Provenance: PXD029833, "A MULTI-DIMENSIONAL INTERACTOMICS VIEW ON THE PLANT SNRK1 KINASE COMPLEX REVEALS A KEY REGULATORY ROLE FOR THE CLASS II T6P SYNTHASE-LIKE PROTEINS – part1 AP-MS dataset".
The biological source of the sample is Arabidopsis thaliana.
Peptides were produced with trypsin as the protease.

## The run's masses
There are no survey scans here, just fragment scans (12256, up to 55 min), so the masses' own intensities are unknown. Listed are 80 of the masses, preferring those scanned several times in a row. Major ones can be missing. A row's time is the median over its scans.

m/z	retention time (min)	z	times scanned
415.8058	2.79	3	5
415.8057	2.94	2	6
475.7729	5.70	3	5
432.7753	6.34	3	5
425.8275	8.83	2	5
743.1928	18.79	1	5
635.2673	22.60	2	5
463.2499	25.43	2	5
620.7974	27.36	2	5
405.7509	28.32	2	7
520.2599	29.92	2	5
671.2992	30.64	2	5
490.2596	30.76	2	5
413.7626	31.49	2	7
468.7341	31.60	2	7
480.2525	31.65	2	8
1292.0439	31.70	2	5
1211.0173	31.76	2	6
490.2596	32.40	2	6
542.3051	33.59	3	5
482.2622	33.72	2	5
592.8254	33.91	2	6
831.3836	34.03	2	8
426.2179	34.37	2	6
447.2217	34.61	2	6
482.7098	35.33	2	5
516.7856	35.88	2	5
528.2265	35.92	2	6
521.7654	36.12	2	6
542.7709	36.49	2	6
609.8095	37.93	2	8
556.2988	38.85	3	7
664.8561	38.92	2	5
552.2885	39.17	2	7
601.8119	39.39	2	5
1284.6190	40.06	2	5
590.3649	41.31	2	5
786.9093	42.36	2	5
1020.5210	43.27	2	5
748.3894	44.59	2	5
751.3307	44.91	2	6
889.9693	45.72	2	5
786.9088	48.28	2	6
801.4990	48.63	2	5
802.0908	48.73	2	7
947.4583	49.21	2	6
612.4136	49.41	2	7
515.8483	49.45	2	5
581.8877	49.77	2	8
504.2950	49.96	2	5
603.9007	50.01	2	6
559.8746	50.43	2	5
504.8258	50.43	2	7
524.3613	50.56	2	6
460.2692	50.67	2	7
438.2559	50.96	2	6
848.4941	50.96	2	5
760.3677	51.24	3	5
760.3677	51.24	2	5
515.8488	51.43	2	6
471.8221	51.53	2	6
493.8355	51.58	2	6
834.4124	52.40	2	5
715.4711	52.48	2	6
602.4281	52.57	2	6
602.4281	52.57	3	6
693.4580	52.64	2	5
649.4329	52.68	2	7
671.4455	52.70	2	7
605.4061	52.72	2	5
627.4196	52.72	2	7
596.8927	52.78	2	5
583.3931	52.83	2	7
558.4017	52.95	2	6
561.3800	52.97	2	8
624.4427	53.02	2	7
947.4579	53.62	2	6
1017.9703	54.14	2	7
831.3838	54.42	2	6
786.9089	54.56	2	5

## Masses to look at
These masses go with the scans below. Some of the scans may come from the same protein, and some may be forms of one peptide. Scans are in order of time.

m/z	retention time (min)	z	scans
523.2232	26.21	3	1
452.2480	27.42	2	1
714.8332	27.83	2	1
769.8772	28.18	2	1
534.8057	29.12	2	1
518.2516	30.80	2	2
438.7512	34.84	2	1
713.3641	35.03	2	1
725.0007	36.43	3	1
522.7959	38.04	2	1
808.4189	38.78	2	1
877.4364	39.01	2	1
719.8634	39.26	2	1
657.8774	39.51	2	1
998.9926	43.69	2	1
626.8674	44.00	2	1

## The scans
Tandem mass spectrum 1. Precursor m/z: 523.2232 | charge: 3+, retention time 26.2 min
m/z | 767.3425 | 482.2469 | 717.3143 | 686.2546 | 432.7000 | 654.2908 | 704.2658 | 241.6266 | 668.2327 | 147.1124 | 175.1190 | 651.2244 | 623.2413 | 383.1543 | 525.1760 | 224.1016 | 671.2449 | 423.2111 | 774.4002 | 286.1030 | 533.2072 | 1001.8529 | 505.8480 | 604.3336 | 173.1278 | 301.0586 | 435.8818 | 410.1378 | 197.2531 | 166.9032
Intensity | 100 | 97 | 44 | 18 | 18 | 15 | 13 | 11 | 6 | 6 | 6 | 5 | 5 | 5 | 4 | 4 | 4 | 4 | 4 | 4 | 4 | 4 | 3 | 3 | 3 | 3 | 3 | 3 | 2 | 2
Explained peaks: none made
Top hit: none found

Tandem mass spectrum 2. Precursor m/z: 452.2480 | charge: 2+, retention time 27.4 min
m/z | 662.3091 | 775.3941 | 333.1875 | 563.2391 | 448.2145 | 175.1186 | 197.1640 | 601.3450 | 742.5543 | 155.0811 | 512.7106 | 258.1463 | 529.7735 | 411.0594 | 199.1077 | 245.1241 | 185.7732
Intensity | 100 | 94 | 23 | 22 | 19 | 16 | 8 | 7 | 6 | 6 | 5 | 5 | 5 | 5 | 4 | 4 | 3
Explained peaks:
- y1+, 175.1186
- y2-NH3+, 245.1241
- y3+, 333.1875
- y4+, 448.2145
- y5+, 563.2391
- y6+, 662.3091
- y7+, 775.3941
Top hit: KLVDDASR
Confidence: firm

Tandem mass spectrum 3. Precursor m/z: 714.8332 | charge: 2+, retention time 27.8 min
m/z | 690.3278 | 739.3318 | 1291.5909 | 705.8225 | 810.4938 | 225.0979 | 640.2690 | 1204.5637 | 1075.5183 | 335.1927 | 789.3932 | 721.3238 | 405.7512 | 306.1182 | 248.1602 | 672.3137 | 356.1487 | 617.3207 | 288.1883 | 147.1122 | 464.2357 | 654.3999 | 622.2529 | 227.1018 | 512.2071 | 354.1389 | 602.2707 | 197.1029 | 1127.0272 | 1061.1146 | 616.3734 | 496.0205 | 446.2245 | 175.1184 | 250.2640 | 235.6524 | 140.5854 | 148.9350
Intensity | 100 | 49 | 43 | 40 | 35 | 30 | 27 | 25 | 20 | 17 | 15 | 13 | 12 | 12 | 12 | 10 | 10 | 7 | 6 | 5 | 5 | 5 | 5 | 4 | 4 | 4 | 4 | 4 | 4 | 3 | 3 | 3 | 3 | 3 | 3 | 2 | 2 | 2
Explained peaks:
- y1+, 147.1122
- a2+, 197.1029
- b2+, 225.0979
- int(PE), 227.1018
- y2+, 248.1602
- y3+, 335.1927
- b3+, 354.1389
- y4-H2O+, 446.2245
- y4+, 464.2357
- b5+, 512.2071
- b6-H2O+, 622.2529
- b6+, 640.2690
- y6-H2O+, 672.3137
- y6+, 690.3278
- parent-H2O++, 705.8225
- b7-H2O+, 721.3238
- b7+, 739.3318
- y7+, 789.3932
- y10+, 1075.5183
- y11+, 1204.5637
- y12+, 1291.5909
Top hit: HSESAQVPEESTK
Confidence: firm

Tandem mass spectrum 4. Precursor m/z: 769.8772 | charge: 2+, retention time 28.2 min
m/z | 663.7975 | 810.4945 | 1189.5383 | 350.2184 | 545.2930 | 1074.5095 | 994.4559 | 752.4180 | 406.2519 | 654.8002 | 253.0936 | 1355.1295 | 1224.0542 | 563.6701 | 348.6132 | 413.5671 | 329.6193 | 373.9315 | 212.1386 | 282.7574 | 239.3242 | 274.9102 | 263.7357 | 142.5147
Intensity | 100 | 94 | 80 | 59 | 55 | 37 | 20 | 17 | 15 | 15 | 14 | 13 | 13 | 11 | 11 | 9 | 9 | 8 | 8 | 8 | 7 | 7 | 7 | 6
Explained peaks:
- int(HN[Deamidated]), 253.0936
- b3+, 350.2184
- y5+, 545.2930
- y13-H2O++, 654.8002
- y13++, 663.7975
- b10+, 994.4559
- y11+, 1074.5095
- y12+, 1189.5383
Top hit: VIHN[Deamidated]GGEGQTPATEK
Confidence: good

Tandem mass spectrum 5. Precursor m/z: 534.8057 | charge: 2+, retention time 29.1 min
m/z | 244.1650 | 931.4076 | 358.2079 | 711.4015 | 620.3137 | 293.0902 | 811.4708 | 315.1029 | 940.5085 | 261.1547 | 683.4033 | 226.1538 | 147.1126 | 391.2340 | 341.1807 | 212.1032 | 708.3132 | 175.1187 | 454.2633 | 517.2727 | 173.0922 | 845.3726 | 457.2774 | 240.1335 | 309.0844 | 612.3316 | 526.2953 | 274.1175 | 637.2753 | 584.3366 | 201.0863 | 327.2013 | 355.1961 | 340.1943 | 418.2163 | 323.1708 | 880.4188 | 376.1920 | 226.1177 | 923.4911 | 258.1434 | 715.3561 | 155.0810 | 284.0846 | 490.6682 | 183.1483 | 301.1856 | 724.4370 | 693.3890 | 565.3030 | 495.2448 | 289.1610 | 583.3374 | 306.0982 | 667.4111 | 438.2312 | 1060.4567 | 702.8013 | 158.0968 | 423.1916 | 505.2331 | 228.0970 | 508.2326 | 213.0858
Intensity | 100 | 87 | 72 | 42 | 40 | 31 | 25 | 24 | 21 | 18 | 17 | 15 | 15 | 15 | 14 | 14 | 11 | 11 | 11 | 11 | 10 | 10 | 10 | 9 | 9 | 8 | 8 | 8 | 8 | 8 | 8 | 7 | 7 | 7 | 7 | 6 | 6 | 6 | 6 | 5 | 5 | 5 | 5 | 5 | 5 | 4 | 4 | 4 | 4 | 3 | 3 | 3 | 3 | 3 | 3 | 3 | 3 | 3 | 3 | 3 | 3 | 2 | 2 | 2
Explained peaks:
- y1+, 147.1126
- b2-H2O+, 240.1335
- b2+, 258.1434
- y2+, 261.1547
- y3-NH3+, 341.1807
- int(SGPI), 355.1961
- y3+, 358.2079
- y4+, 457.2774
- parent-NH3++, 526.2953
- a6+, 584.3366
- b6+, 612.3316
- y6+, 667.4111
- a7+, 683.4033
- b7-H2O+, 693.3890
- b7+, 711.4015
- y7+, 724.4370
- y8+, 811.4708
- y9-NH3+, 923.4911
- y9+, 940.5085
Top hit: KESGPIVPNK
Confidence: firm

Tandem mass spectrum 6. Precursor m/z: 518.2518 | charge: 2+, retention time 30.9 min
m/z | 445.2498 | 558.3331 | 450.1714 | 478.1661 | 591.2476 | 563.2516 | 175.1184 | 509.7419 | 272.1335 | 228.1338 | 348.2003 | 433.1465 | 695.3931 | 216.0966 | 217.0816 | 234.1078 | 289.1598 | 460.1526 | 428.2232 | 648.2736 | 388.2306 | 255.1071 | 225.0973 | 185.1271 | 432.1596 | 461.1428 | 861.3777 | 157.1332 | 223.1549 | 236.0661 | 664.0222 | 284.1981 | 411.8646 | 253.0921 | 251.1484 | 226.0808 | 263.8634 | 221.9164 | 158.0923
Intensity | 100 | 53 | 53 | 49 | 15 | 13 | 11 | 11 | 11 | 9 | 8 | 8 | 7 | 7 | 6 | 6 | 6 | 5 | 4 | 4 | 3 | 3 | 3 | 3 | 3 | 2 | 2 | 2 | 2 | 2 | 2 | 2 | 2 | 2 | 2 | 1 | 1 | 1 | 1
Explained peaks:
- y1-NH3+, 158.0923
- y1+, 175.1184
- int(HL-CO), 223.1549
- int(DH-CO), 225.0973
- b2+, 226.0808
- int(HL), 251.1484
- int(DH), 253.0921
- y2-NH3+, 272.1335
- y2+, 289.1598
- y6++, 348.2003
- y3+, 388.2306
- y4-NH3+, 428.2232
- y4+, 445.2498
- a4+, 450.1714
- b4-H2O+, 460.1526
- b4-NH3+, 461.1428
- b4+, 478.1661
- parent-NH3++, 509.7419
- y5+, 558.3331
- a5+, 563.2516
- b5+, 591.2476
- b6+, 648.2736
- y6+, 695.3931
- b8+, 861.3777
Top hit: [Gln->pyro-Glu]-QNDHLGVNR
Confidence: firm

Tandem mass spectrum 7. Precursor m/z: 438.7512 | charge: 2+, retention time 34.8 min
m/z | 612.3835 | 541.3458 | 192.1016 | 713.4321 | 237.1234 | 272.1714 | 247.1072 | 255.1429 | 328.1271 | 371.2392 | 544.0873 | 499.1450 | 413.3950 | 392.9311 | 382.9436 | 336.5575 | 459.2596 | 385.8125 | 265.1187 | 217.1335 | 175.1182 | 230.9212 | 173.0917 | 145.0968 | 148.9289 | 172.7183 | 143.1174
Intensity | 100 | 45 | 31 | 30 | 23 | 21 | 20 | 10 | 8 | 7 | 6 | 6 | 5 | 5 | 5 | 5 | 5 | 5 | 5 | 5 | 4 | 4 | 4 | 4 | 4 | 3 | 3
Explained peaks:
- int(TA-CO), 145.0968
- int(TA), 173.0917
- y1+, 175.1182
- a2+, 237.1234
- b2-H2O+, 247.1072
- y2-NH3+, 255.1429
- b2+, 265.1187
- y2+, 272.1714
- y3+, 371.2392
- y5+, 541.3458
- y6+, 612.3835
- y7+, 713.4321
Top hit: YTAGIVPR
Confidence: firm

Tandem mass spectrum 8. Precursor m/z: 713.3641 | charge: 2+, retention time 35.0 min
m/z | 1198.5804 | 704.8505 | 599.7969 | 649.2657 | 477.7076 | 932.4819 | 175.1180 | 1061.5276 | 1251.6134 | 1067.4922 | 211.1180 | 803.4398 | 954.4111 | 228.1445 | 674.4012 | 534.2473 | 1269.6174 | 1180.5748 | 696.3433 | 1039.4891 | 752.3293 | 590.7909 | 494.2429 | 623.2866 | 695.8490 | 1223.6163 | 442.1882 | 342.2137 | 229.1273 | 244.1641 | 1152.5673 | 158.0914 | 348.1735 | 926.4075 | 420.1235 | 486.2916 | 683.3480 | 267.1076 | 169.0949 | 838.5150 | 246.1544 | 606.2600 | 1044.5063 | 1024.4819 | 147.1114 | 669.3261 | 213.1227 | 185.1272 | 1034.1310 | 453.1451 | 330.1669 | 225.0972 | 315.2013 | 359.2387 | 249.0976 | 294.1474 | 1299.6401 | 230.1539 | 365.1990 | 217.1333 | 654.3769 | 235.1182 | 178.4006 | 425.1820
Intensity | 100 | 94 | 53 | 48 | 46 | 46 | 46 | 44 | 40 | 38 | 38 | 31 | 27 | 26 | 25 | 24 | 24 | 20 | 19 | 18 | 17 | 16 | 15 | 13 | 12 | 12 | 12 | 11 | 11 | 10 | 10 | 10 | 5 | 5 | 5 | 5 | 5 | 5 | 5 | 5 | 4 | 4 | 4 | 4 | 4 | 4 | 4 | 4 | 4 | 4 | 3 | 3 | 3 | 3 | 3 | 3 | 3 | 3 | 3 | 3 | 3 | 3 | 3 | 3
Explained peaks:
- y1-NH3+, 158.0914
- y1+, 175.1180
- int(AL), 185.1272
- b2-NH3+, 211.1180
- b2+, 228.1445
- y2-NH3+, 229.1273
- y2+, 246.1544
- int(HE-H2O), 249.0976
- int(HE), 267.1076
- y3-NH3+, 342.2137
- b3-NH3+, 348.1735
- y3+, 359.2387
- b3+, 365.1990
- b7++, 442.1882
- b8++, 477.7076
- b4+, 494.2429
- b9++, 534.2473
- b10++, 590.7909
- y10++, 599.7969
- b5-NH3+, 606.2600
- b5+, 623.2866
- y11-NH3++, 669.3261
- y6+, 674.4012
- parent-NH3++, 704.8505
- b6+, 752.3293
- y7+, 803.4398
- a8+, 926.4075
- y8+, 932.4819
- b8+, 954.4111
- a9+, 1039.4891
- y9-NH3+, 1044.5063
- y9+, 1061.5276
- b9+, 1067.4922
- b10+, 1180.5748
- y10+, 1198.5804
- a11+, 1223.6163
- b11+, 1251.6134
Top hit: ARHEEEMALLAR
Confidence: firm

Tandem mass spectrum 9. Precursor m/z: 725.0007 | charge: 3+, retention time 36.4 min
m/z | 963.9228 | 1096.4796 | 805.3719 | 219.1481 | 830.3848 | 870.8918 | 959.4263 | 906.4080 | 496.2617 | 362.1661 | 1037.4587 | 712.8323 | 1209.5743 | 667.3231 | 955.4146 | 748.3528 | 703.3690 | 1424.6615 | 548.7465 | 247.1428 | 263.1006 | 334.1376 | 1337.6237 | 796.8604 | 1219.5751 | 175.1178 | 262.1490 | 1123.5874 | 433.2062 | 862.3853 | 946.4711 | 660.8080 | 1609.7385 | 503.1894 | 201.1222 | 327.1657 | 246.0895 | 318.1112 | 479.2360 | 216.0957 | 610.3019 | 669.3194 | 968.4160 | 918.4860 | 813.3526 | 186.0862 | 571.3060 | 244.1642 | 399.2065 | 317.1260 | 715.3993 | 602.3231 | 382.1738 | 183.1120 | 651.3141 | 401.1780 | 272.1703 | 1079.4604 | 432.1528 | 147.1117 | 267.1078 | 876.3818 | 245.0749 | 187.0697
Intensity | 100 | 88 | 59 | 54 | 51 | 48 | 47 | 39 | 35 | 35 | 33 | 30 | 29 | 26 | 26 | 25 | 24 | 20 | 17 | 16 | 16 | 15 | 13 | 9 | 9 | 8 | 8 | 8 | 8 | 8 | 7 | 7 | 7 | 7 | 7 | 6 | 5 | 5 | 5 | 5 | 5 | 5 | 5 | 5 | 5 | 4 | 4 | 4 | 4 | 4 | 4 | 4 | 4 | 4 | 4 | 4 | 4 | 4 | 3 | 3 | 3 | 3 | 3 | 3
Explained peaks:
- y1+, 175.1178
- int(NA), 186.0862
- int(DA), 187.0697
- int(SQ), 216.0957
- a2+, 219.1481
- int(MN), 246.0895
- b2+, 247.1428
- y2+, 262.1490
- int(FD), 263.1006
- int(HE), 267.1078
- int(AMN), 317.1260
- int(DAM), 318.1112
- int(FDA), 334.1376
- b3+, 362.1661
- y3+, 399.2065
- int(NASQ), 401.1780
- int(DAMN), 432.1528
- b4+, 433.2062
- y4-NH3+, 479.2360
- y4+, 496.2617
- y9++, 548.7465
- y5+, 610.3019
- y11-NH3++, 660.8080
- y6+, 667.3231
- y11++, 669.3194
- y12++, 712.8323
- y13++, 748.3528
- y14-NH3++, 796.8604
- y14++, 805.3719
- y7-NH3+, 813.3526
- y7+, 830.3848
- y15-NH3++, 862.3853
- y15++, 870.8918
- y16++, 906.4080
- y17-NH3++, 955.4146
- y8+, 959.4263
- y17++, 963.9228
- y18++, 1037.4587
- y9-NH3+, 1079.4604
- y9+, 1096.4796
- y10+, 1209.5743
- y11+, 1337.6237
- y12+, 1424.6615
- y14+, 1609.7385
Top hit: VFDAMNASQIHEYGNPHSR
Confidence: firm

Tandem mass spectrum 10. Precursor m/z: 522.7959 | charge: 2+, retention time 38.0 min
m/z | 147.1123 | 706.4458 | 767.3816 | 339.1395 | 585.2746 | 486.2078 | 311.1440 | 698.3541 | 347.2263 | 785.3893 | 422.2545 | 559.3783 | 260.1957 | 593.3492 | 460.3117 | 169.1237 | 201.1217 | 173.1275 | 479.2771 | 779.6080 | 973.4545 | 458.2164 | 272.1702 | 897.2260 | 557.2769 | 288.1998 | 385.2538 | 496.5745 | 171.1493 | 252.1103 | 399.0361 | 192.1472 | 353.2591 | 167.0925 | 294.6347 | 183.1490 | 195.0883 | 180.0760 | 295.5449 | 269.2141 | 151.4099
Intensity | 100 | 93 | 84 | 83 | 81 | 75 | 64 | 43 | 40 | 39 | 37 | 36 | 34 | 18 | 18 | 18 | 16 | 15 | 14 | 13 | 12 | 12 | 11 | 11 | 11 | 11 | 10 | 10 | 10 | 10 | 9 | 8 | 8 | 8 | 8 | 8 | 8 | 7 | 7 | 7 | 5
Explained peaks:
- y1+, 147.1123
- int(GH-CO), 167.0925
- int(IS-CO), 173.1275
- int(GH), 195.0883
- int(IS), 201.1217
- y2+, 260.1957
- a4+, 311.1440
- b4+, 339.1395
- y3+, 347.2263
- y7++, 422.2545
- y4+, 460.3117
- y9++, 479.2771
- b5+, 486.2078
- a6+, 557.2769
- y5+, 559.3783
- b6+, 585.2746
- b7+, 698.3541
- y6+, 706.4458
- b8-H2O+, 767.3816
- b8+, 785.3893
Top hit: SGGHFVISIK
Confidence: firm

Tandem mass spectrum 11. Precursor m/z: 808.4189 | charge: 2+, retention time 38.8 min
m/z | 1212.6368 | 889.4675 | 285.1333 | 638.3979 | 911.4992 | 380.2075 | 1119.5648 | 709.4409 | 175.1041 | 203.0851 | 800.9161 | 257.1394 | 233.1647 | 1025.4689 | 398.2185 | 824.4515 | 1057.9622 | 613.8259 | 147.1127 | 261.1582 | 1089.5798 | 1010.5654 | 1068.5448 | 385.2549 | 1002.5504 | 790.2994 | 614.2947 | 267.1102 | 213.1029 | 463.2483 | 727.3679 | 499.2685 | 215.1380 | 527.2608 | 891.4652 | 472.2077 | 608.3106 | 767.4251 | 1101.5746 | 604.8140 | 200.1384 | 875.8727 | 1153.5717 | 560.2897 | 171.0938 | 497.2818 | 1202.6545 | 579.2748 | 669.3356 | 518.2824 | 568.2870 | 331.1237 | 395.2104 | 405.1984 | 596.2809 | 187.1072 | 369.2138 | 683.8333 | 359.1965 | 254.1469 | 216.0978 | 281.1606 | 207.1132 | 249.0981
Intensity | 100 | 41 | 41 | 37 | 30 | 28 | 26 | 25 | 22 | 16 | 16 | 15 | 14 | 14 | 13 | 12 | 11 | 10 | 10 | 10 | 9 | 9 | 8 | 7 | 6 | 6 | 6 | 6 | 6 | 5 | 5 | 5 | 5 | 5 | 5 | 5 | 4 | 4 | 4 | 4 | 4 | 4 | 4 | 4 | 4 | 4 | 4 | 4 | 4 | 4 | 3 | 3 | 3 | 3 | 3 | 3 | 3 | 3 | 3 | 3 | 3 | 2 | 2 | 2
Explained peaks:
- y1+, 147.1127
- a2+, 233.1647
- b2+, 261.1582
- y3-NH3+, 359.1965
- y4+, 463.2483
- a4+, 499.2685
- b4+, 527.2608
- b10-H2O++, 568.2870
- b5-H2O+, 596.2809
- y11-H2O++, 604.8140
- y11++, 613.8259
- b5+, 614.2947
- y12-H2O++, 669.3356
- b6+, 727.3679
- y8+, 889.4675
- y9+, 1002.5504
- y10+, 1089.5798
- b10+, 1153.5717
Top hit: FIEHSLPDLTSTQK
Confidence: firm

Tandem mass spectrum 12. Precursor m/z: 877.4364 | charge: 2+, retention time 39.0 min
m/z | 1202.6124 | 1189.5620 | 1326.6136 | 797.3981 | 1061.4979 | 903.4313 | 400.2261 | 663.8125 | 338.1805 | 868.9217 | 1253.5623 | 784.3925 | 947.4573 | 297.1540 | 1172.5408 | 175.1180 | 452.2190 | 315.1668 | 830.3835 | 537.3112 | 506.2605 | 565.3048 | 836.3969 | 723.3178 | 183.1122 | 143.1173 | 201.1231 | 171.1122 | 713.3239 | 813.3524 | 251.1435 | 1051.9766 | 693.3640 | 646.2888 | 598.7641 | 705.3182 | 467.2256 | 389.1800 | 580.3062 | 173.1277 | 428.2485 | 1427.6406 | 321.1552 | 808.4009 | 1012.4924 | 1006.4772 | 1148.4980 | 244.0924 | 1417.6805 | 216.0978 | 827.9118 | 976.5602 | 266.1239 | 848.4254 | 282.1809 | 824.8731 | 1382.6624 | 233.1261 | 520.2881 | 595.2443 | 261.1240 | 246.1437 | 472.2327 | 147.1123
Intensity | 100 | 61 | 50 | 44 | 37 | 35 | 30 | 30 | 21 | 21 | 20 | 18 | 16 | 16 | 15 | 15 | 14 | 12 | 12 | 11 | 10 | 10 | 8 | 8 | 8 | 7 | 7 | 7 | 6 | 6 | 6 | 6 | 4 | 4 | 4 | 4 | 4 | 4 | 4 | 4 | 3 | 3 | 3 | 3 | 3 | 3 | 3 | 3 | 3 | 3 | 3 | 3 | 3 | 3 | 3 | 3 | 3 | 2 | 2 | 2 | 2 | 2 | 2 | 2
Explained peaks:
- a2+, 173.1277
- y1+, 175.1180
- b2-H2O+, 183.1122
- b2+, 201.1231
- int(TN), 216.0978
- int(HQ), 266.1239
- b3-H2O+, 297.1540
- b3+, 315.1668
- y2-NH3+, 321.1552
- y2+, 338.1805
- b4+, 428.2485
- y3+, 467.2256
- a5+, 537.3112
- b5+, 565.3048
- y4+, 580.3062
- y10++, 663.8125
- b6+, 693.3640
- y6+, 784.3925
- parent-NH3++, 868.9217
- y7+, 947.4573
- y8+, 1061.4979
- y9-NH3+, 1172.5408
- y9+, 1189.5620
- y10+, 1326.6136
Top hit: VTNLHQNYGFIEYR
Confidence: firm

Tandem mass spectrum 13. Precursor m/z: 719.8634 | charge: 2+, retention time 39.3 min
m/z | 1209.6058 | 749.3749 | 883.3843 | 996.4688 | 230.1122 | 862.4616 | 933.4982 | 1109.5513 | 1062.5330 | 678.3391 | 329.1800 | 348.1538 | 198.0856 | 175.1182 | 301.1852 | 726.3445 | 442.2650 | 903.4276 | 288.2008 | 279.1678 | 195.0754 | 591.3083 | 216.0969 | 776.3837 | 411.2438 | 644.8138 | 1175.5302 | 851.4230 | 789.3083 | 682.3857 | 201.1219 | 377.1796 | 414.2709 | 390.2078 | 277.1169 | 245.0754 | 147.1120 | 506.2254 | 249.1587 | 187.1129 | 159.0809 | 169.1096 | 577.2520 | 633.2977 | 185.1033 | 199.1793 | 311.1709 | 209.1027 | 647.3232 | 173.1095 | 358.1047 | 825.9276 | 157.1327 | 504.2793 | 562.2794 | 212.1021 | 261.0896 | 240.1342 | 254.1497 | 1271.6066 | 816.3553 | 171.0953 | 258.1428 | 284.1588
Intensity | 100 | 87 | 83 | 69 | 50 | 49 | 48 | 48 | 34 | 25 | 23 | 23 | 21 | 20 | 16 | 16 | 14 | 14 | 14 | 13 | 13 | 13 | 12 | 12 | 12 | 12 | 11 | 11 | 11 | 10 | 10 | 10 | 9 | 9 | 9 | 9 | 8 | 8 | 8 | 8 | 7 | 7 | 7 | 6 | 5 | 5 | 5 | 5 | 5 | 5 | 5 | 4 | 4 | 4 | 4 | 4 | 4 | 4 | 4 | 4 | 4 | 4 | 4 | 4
Explained peaks:
- y1+, 175.1182
- b2-H2O+, 212.1021
- b2+, 230.1122
- int(FE), 277.1169
- y2+, 288.2008
- int(FEA), 348.1538
- b3+, 377.1796
- y4+, 504.2793
- b4+, 506.2254
- b5+, 577.2520
- y5+, 591.3083
- y6+, 678.3391
- y7+, 749.3749
- y8+, 862.4616
- y9+, 933.4982
- y10+, 1062.5330
- y11+, 1209.6058
Top hit: TQFEAIASSSEIR
Confidence: firm

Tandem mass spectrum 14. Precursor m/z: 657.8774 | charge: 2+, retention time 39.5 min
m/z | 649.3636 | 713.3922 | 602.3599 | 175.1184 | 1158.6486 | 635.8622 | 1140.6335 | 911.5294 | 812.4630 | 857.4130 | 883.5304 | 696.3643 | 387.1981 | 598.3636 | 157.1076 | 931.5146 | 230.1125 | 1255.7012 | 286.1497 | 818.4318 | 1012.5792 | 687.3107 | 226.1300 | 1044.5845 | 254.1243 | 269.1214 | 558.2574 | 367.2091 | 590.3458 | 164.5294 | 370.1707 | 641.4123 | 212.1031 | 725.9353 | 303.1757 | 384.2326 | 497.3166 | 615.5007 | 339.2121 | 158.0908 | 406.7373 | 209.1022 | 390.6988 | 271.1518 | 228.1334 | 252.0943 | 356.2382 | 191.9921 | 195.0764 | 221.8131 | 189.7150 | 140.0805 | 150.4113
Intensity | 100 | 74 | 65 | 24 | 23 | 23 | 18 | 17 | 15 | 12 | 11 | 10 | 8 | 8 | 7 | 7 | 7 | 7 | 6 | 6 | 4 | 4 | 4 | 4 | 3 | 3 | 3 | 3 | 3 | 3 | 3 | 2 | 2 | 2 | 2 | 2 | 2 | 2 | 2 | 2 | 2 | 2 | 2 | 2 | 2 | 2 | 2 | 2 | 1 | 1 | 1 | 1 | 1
Explained peaks:
- y1-H2O+, 157.1076
- y1-NH3+, 158.0908
- y1+, 175.1184
- int(QV), 228.1334
- a3+, 356.2382
- b3-NH3+, 367.2091
- b3+, 384.2326
- b4+, 497.3166
- y5+, 602.3599
- parent-NH3++, 649.3636
- b6-NH3+, 696.3643
- b6+, 713.3922
- y7+, 818.4318
- y8+, 931.5146
- y9-H2O+, 1012.5792
- b10+, 1140.6335
- y10+, 1158.6486
Top hit: RQVIESNIVTR
Confidence: good

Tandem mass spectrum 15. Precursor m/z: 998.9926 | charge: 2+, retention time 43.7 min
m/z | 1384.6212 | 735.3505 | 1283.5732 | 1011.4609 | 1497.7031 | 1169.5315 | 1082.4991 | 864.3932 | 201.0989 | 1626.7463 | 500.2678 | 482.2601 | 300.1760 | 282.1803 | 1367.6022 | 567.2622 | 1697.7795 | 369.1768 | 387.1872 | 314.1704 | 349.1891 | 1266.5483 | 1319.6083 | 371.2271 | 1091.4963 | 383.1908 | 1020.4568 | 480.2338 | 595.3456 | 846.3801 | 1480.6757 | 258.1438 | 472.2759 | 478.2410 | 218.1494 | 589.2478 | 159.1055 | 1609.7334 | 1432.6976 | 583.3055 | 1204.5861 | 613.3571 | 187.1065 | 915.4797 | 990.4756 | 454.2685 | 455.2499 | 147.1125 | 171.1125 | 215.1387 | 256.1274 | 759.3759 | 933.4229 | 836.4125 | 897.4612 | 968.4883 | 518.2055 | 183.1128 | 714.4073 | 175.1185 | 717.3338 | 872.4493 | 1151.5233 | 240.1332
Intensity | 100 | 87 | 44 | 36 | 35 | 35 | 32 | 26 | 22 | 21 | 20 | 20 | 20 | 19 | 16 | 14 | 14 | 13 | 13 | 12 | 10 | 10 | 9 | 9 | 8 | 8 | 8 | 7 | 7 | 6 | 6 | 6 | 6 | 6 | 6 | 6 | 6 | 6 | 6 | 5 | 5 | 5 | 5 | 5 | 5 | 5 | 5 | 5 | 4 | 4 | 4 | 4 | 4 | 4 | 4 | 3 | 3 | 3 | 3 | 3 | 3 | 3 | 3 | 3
Explained peaks:
- y1+, 147.1125
- int(VA), 171.1125
- b2-H2O+, 183.1128
- int(SV), 187.1065
- int(IT), 215.1387
- y2+, 218.1494
- int(SVA-H2O), 240.1332
- int(PAS), 256.1274
- int(SVA), 258.1438
- b3-H2O+, 282.1803
- int(AEI), 314.1704
- y3+, 349.1891
- b4+, 371.2271
- int(SVAE), 387.1872
- a5+, 472.2759
- y4+, 480.2338
- b5-H2O+, 482.2601
- b5+, 500.2678
- int(PASMM), 518.2055
- y5+, 567.2622
- int(PASMMA), 589.2478
- b6-H2O+, 595.3456
- b6+, 613.3571
- b7+, 714.4073
- y7-H2O+, 717.3338
- y7+, 735.3505
- y8-H2O+, 846.3801
- y8+, 864.3932
- b9-H2O+, 897.4612
- b9+, 915.4797
- parent-NH3++, 990.4756
- y9+, 1011.4609
- y10+, 1082.4991
- y11-H2O+, 1151.5233
- y11+, 1169.5315
- y12-NH3+, 1266.5483
- y12+, 1283.5732
- y13-NH3+, 1367.6022
- y13+, 1384.6212
- y14-NH3+, 1480.6757
- y14+, 1497.7031
- y15-NH3+, 1609.7334
- y15+, 1626.7463
- y16+, 1697.7795
Top hit: LSVAEITNSAFEPASMMAK
Confidence: firm

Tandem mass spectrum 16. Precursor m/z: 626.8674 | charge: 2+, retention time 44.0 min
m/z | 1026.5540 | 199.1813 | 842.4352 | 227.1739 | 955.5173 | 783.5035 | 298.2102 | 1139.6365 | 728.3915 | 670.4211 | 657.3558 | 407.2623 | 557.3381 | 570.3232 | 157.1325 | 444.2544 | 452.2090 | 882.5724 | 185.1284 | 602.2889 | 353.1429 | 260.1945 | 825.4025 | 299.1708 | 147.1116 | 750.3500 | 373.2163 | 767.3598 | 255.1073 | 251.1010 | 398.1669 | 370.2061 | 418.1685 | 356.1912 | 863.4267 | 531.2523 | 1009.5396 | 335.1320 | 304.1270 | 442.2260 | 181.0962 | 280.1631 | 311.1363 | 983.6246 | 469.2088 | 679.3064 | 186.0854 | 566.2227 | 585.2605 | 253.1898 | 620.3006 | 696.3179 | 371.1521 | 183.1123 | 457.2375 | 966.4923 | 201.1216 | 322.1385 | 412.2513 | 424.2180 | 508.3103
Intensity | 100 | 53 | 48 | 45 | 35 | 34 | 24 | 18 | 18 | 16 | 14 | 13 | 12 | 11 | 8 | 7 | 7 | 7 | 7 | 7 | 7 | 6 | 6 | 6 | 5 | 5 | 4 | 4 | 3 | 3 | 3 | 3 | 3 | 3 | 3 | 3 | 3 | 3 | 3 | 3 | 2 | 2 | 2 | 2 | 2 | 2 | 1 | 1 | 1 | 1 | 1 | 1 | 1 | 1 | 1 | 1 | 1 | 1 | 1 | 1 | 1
Explained peaks:
- y1+, 147.1116
- int(LA-CO), 157.1325
- int(LA), 185.1284
- int(NA), 186.0854
- a2+, 199.1813
- b2+, 227.1739
- int(SY), 251.1010
- y2+, 260.1945
- b3+, 298.2102
- int(ALN), 299.1708
- int(ASY-H2O), 304.1270
- int(YF), 311.1363
- int(ASY), 322.1385
- int(ALNA), 370.2061
- int(SYF), 398.1669
- y3+, 407.2623
- int(LALN), 412.2513
- int(YFL), 424.2180
- b5-NH3+, 508.3103
- y4+, 570.3232
- y5+, 657.3558
- y6+, 728.3915
- y7-NH3+, 825.4025
- y7+, 842.4352
- y8+, 955.5173
- y9+, 1026.5540
- y10+, 1139.6365
Top hit: ILALNASYFLK
Confidence: firm

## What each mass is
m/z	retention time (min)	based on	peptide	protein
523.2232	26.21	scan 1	not assigned	-
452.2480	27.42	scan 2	KLVDDASR	HSP70-7 (or a close relative)
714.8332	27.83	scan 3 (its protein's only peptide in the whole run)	HSESAQVPEESTK	Dentin sialophosphoprotein-like protein (Q9M1S4) (rests on one peptide)
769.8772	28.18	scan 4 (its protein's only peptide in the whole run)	VIHN[Deamidated]GGEGQTPATEK	Dentin sialophosphoprotein-like protein (Q9M1S4) (rests on one peptide)
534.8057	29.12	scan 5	KESGPIVPNK	BOB1 (or a close relative)
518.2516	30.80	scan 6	[Gln->pyro-Glu]-QNDHLGVNR	IKU1
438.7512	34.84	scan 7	YTAGIVPR	MCM6
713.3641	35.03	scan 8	ARHEEEMALLAR	CTN
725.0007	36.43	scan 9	VFDAMNASQIHEYGNPHSR	NIFS1
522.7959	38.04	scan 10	SGGHFVISIK	FIB2
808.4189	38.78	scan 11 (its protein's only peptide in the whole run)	FIEHSLPDLTSTQK	Nuclear nucleic acid-binding protein C1D (A0A178UE81) (rests on one peptide)
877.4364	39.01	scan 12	VTNLHQNYGFIEYR	Splicing factor 3B subunit 4 (Q8LAF1)
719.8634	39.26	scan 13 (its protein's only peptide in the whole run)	TQFEAIASSSEIR	HIT-type Zinc finger family protein (A0A1P8B7B4) (rests on one peptide)
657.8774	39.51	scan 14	RQVIESNIVTR	hypothetical protein (A0A7G2FBC9)
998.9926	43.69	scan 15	LSVAEITNSAFEPASMMAK	TUBA6 (or a close relative)
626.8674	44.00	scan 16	ILALNASYFLK	FIB2

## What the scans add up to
- Scans 3 and 4: 2 peptides of Dentin sialophosphoprotein-like protein (T5N23_120, Q9M1S4). These scans cover residues 200-212 and 628-642 of its 792 residues.
- Scans 10 and 16: 2 peptides of rRNA 2'-O-methyltransferase fibrillarin 2 (FIB2, Q94AH9). These scans cover residues 240-260 of its 320 residues.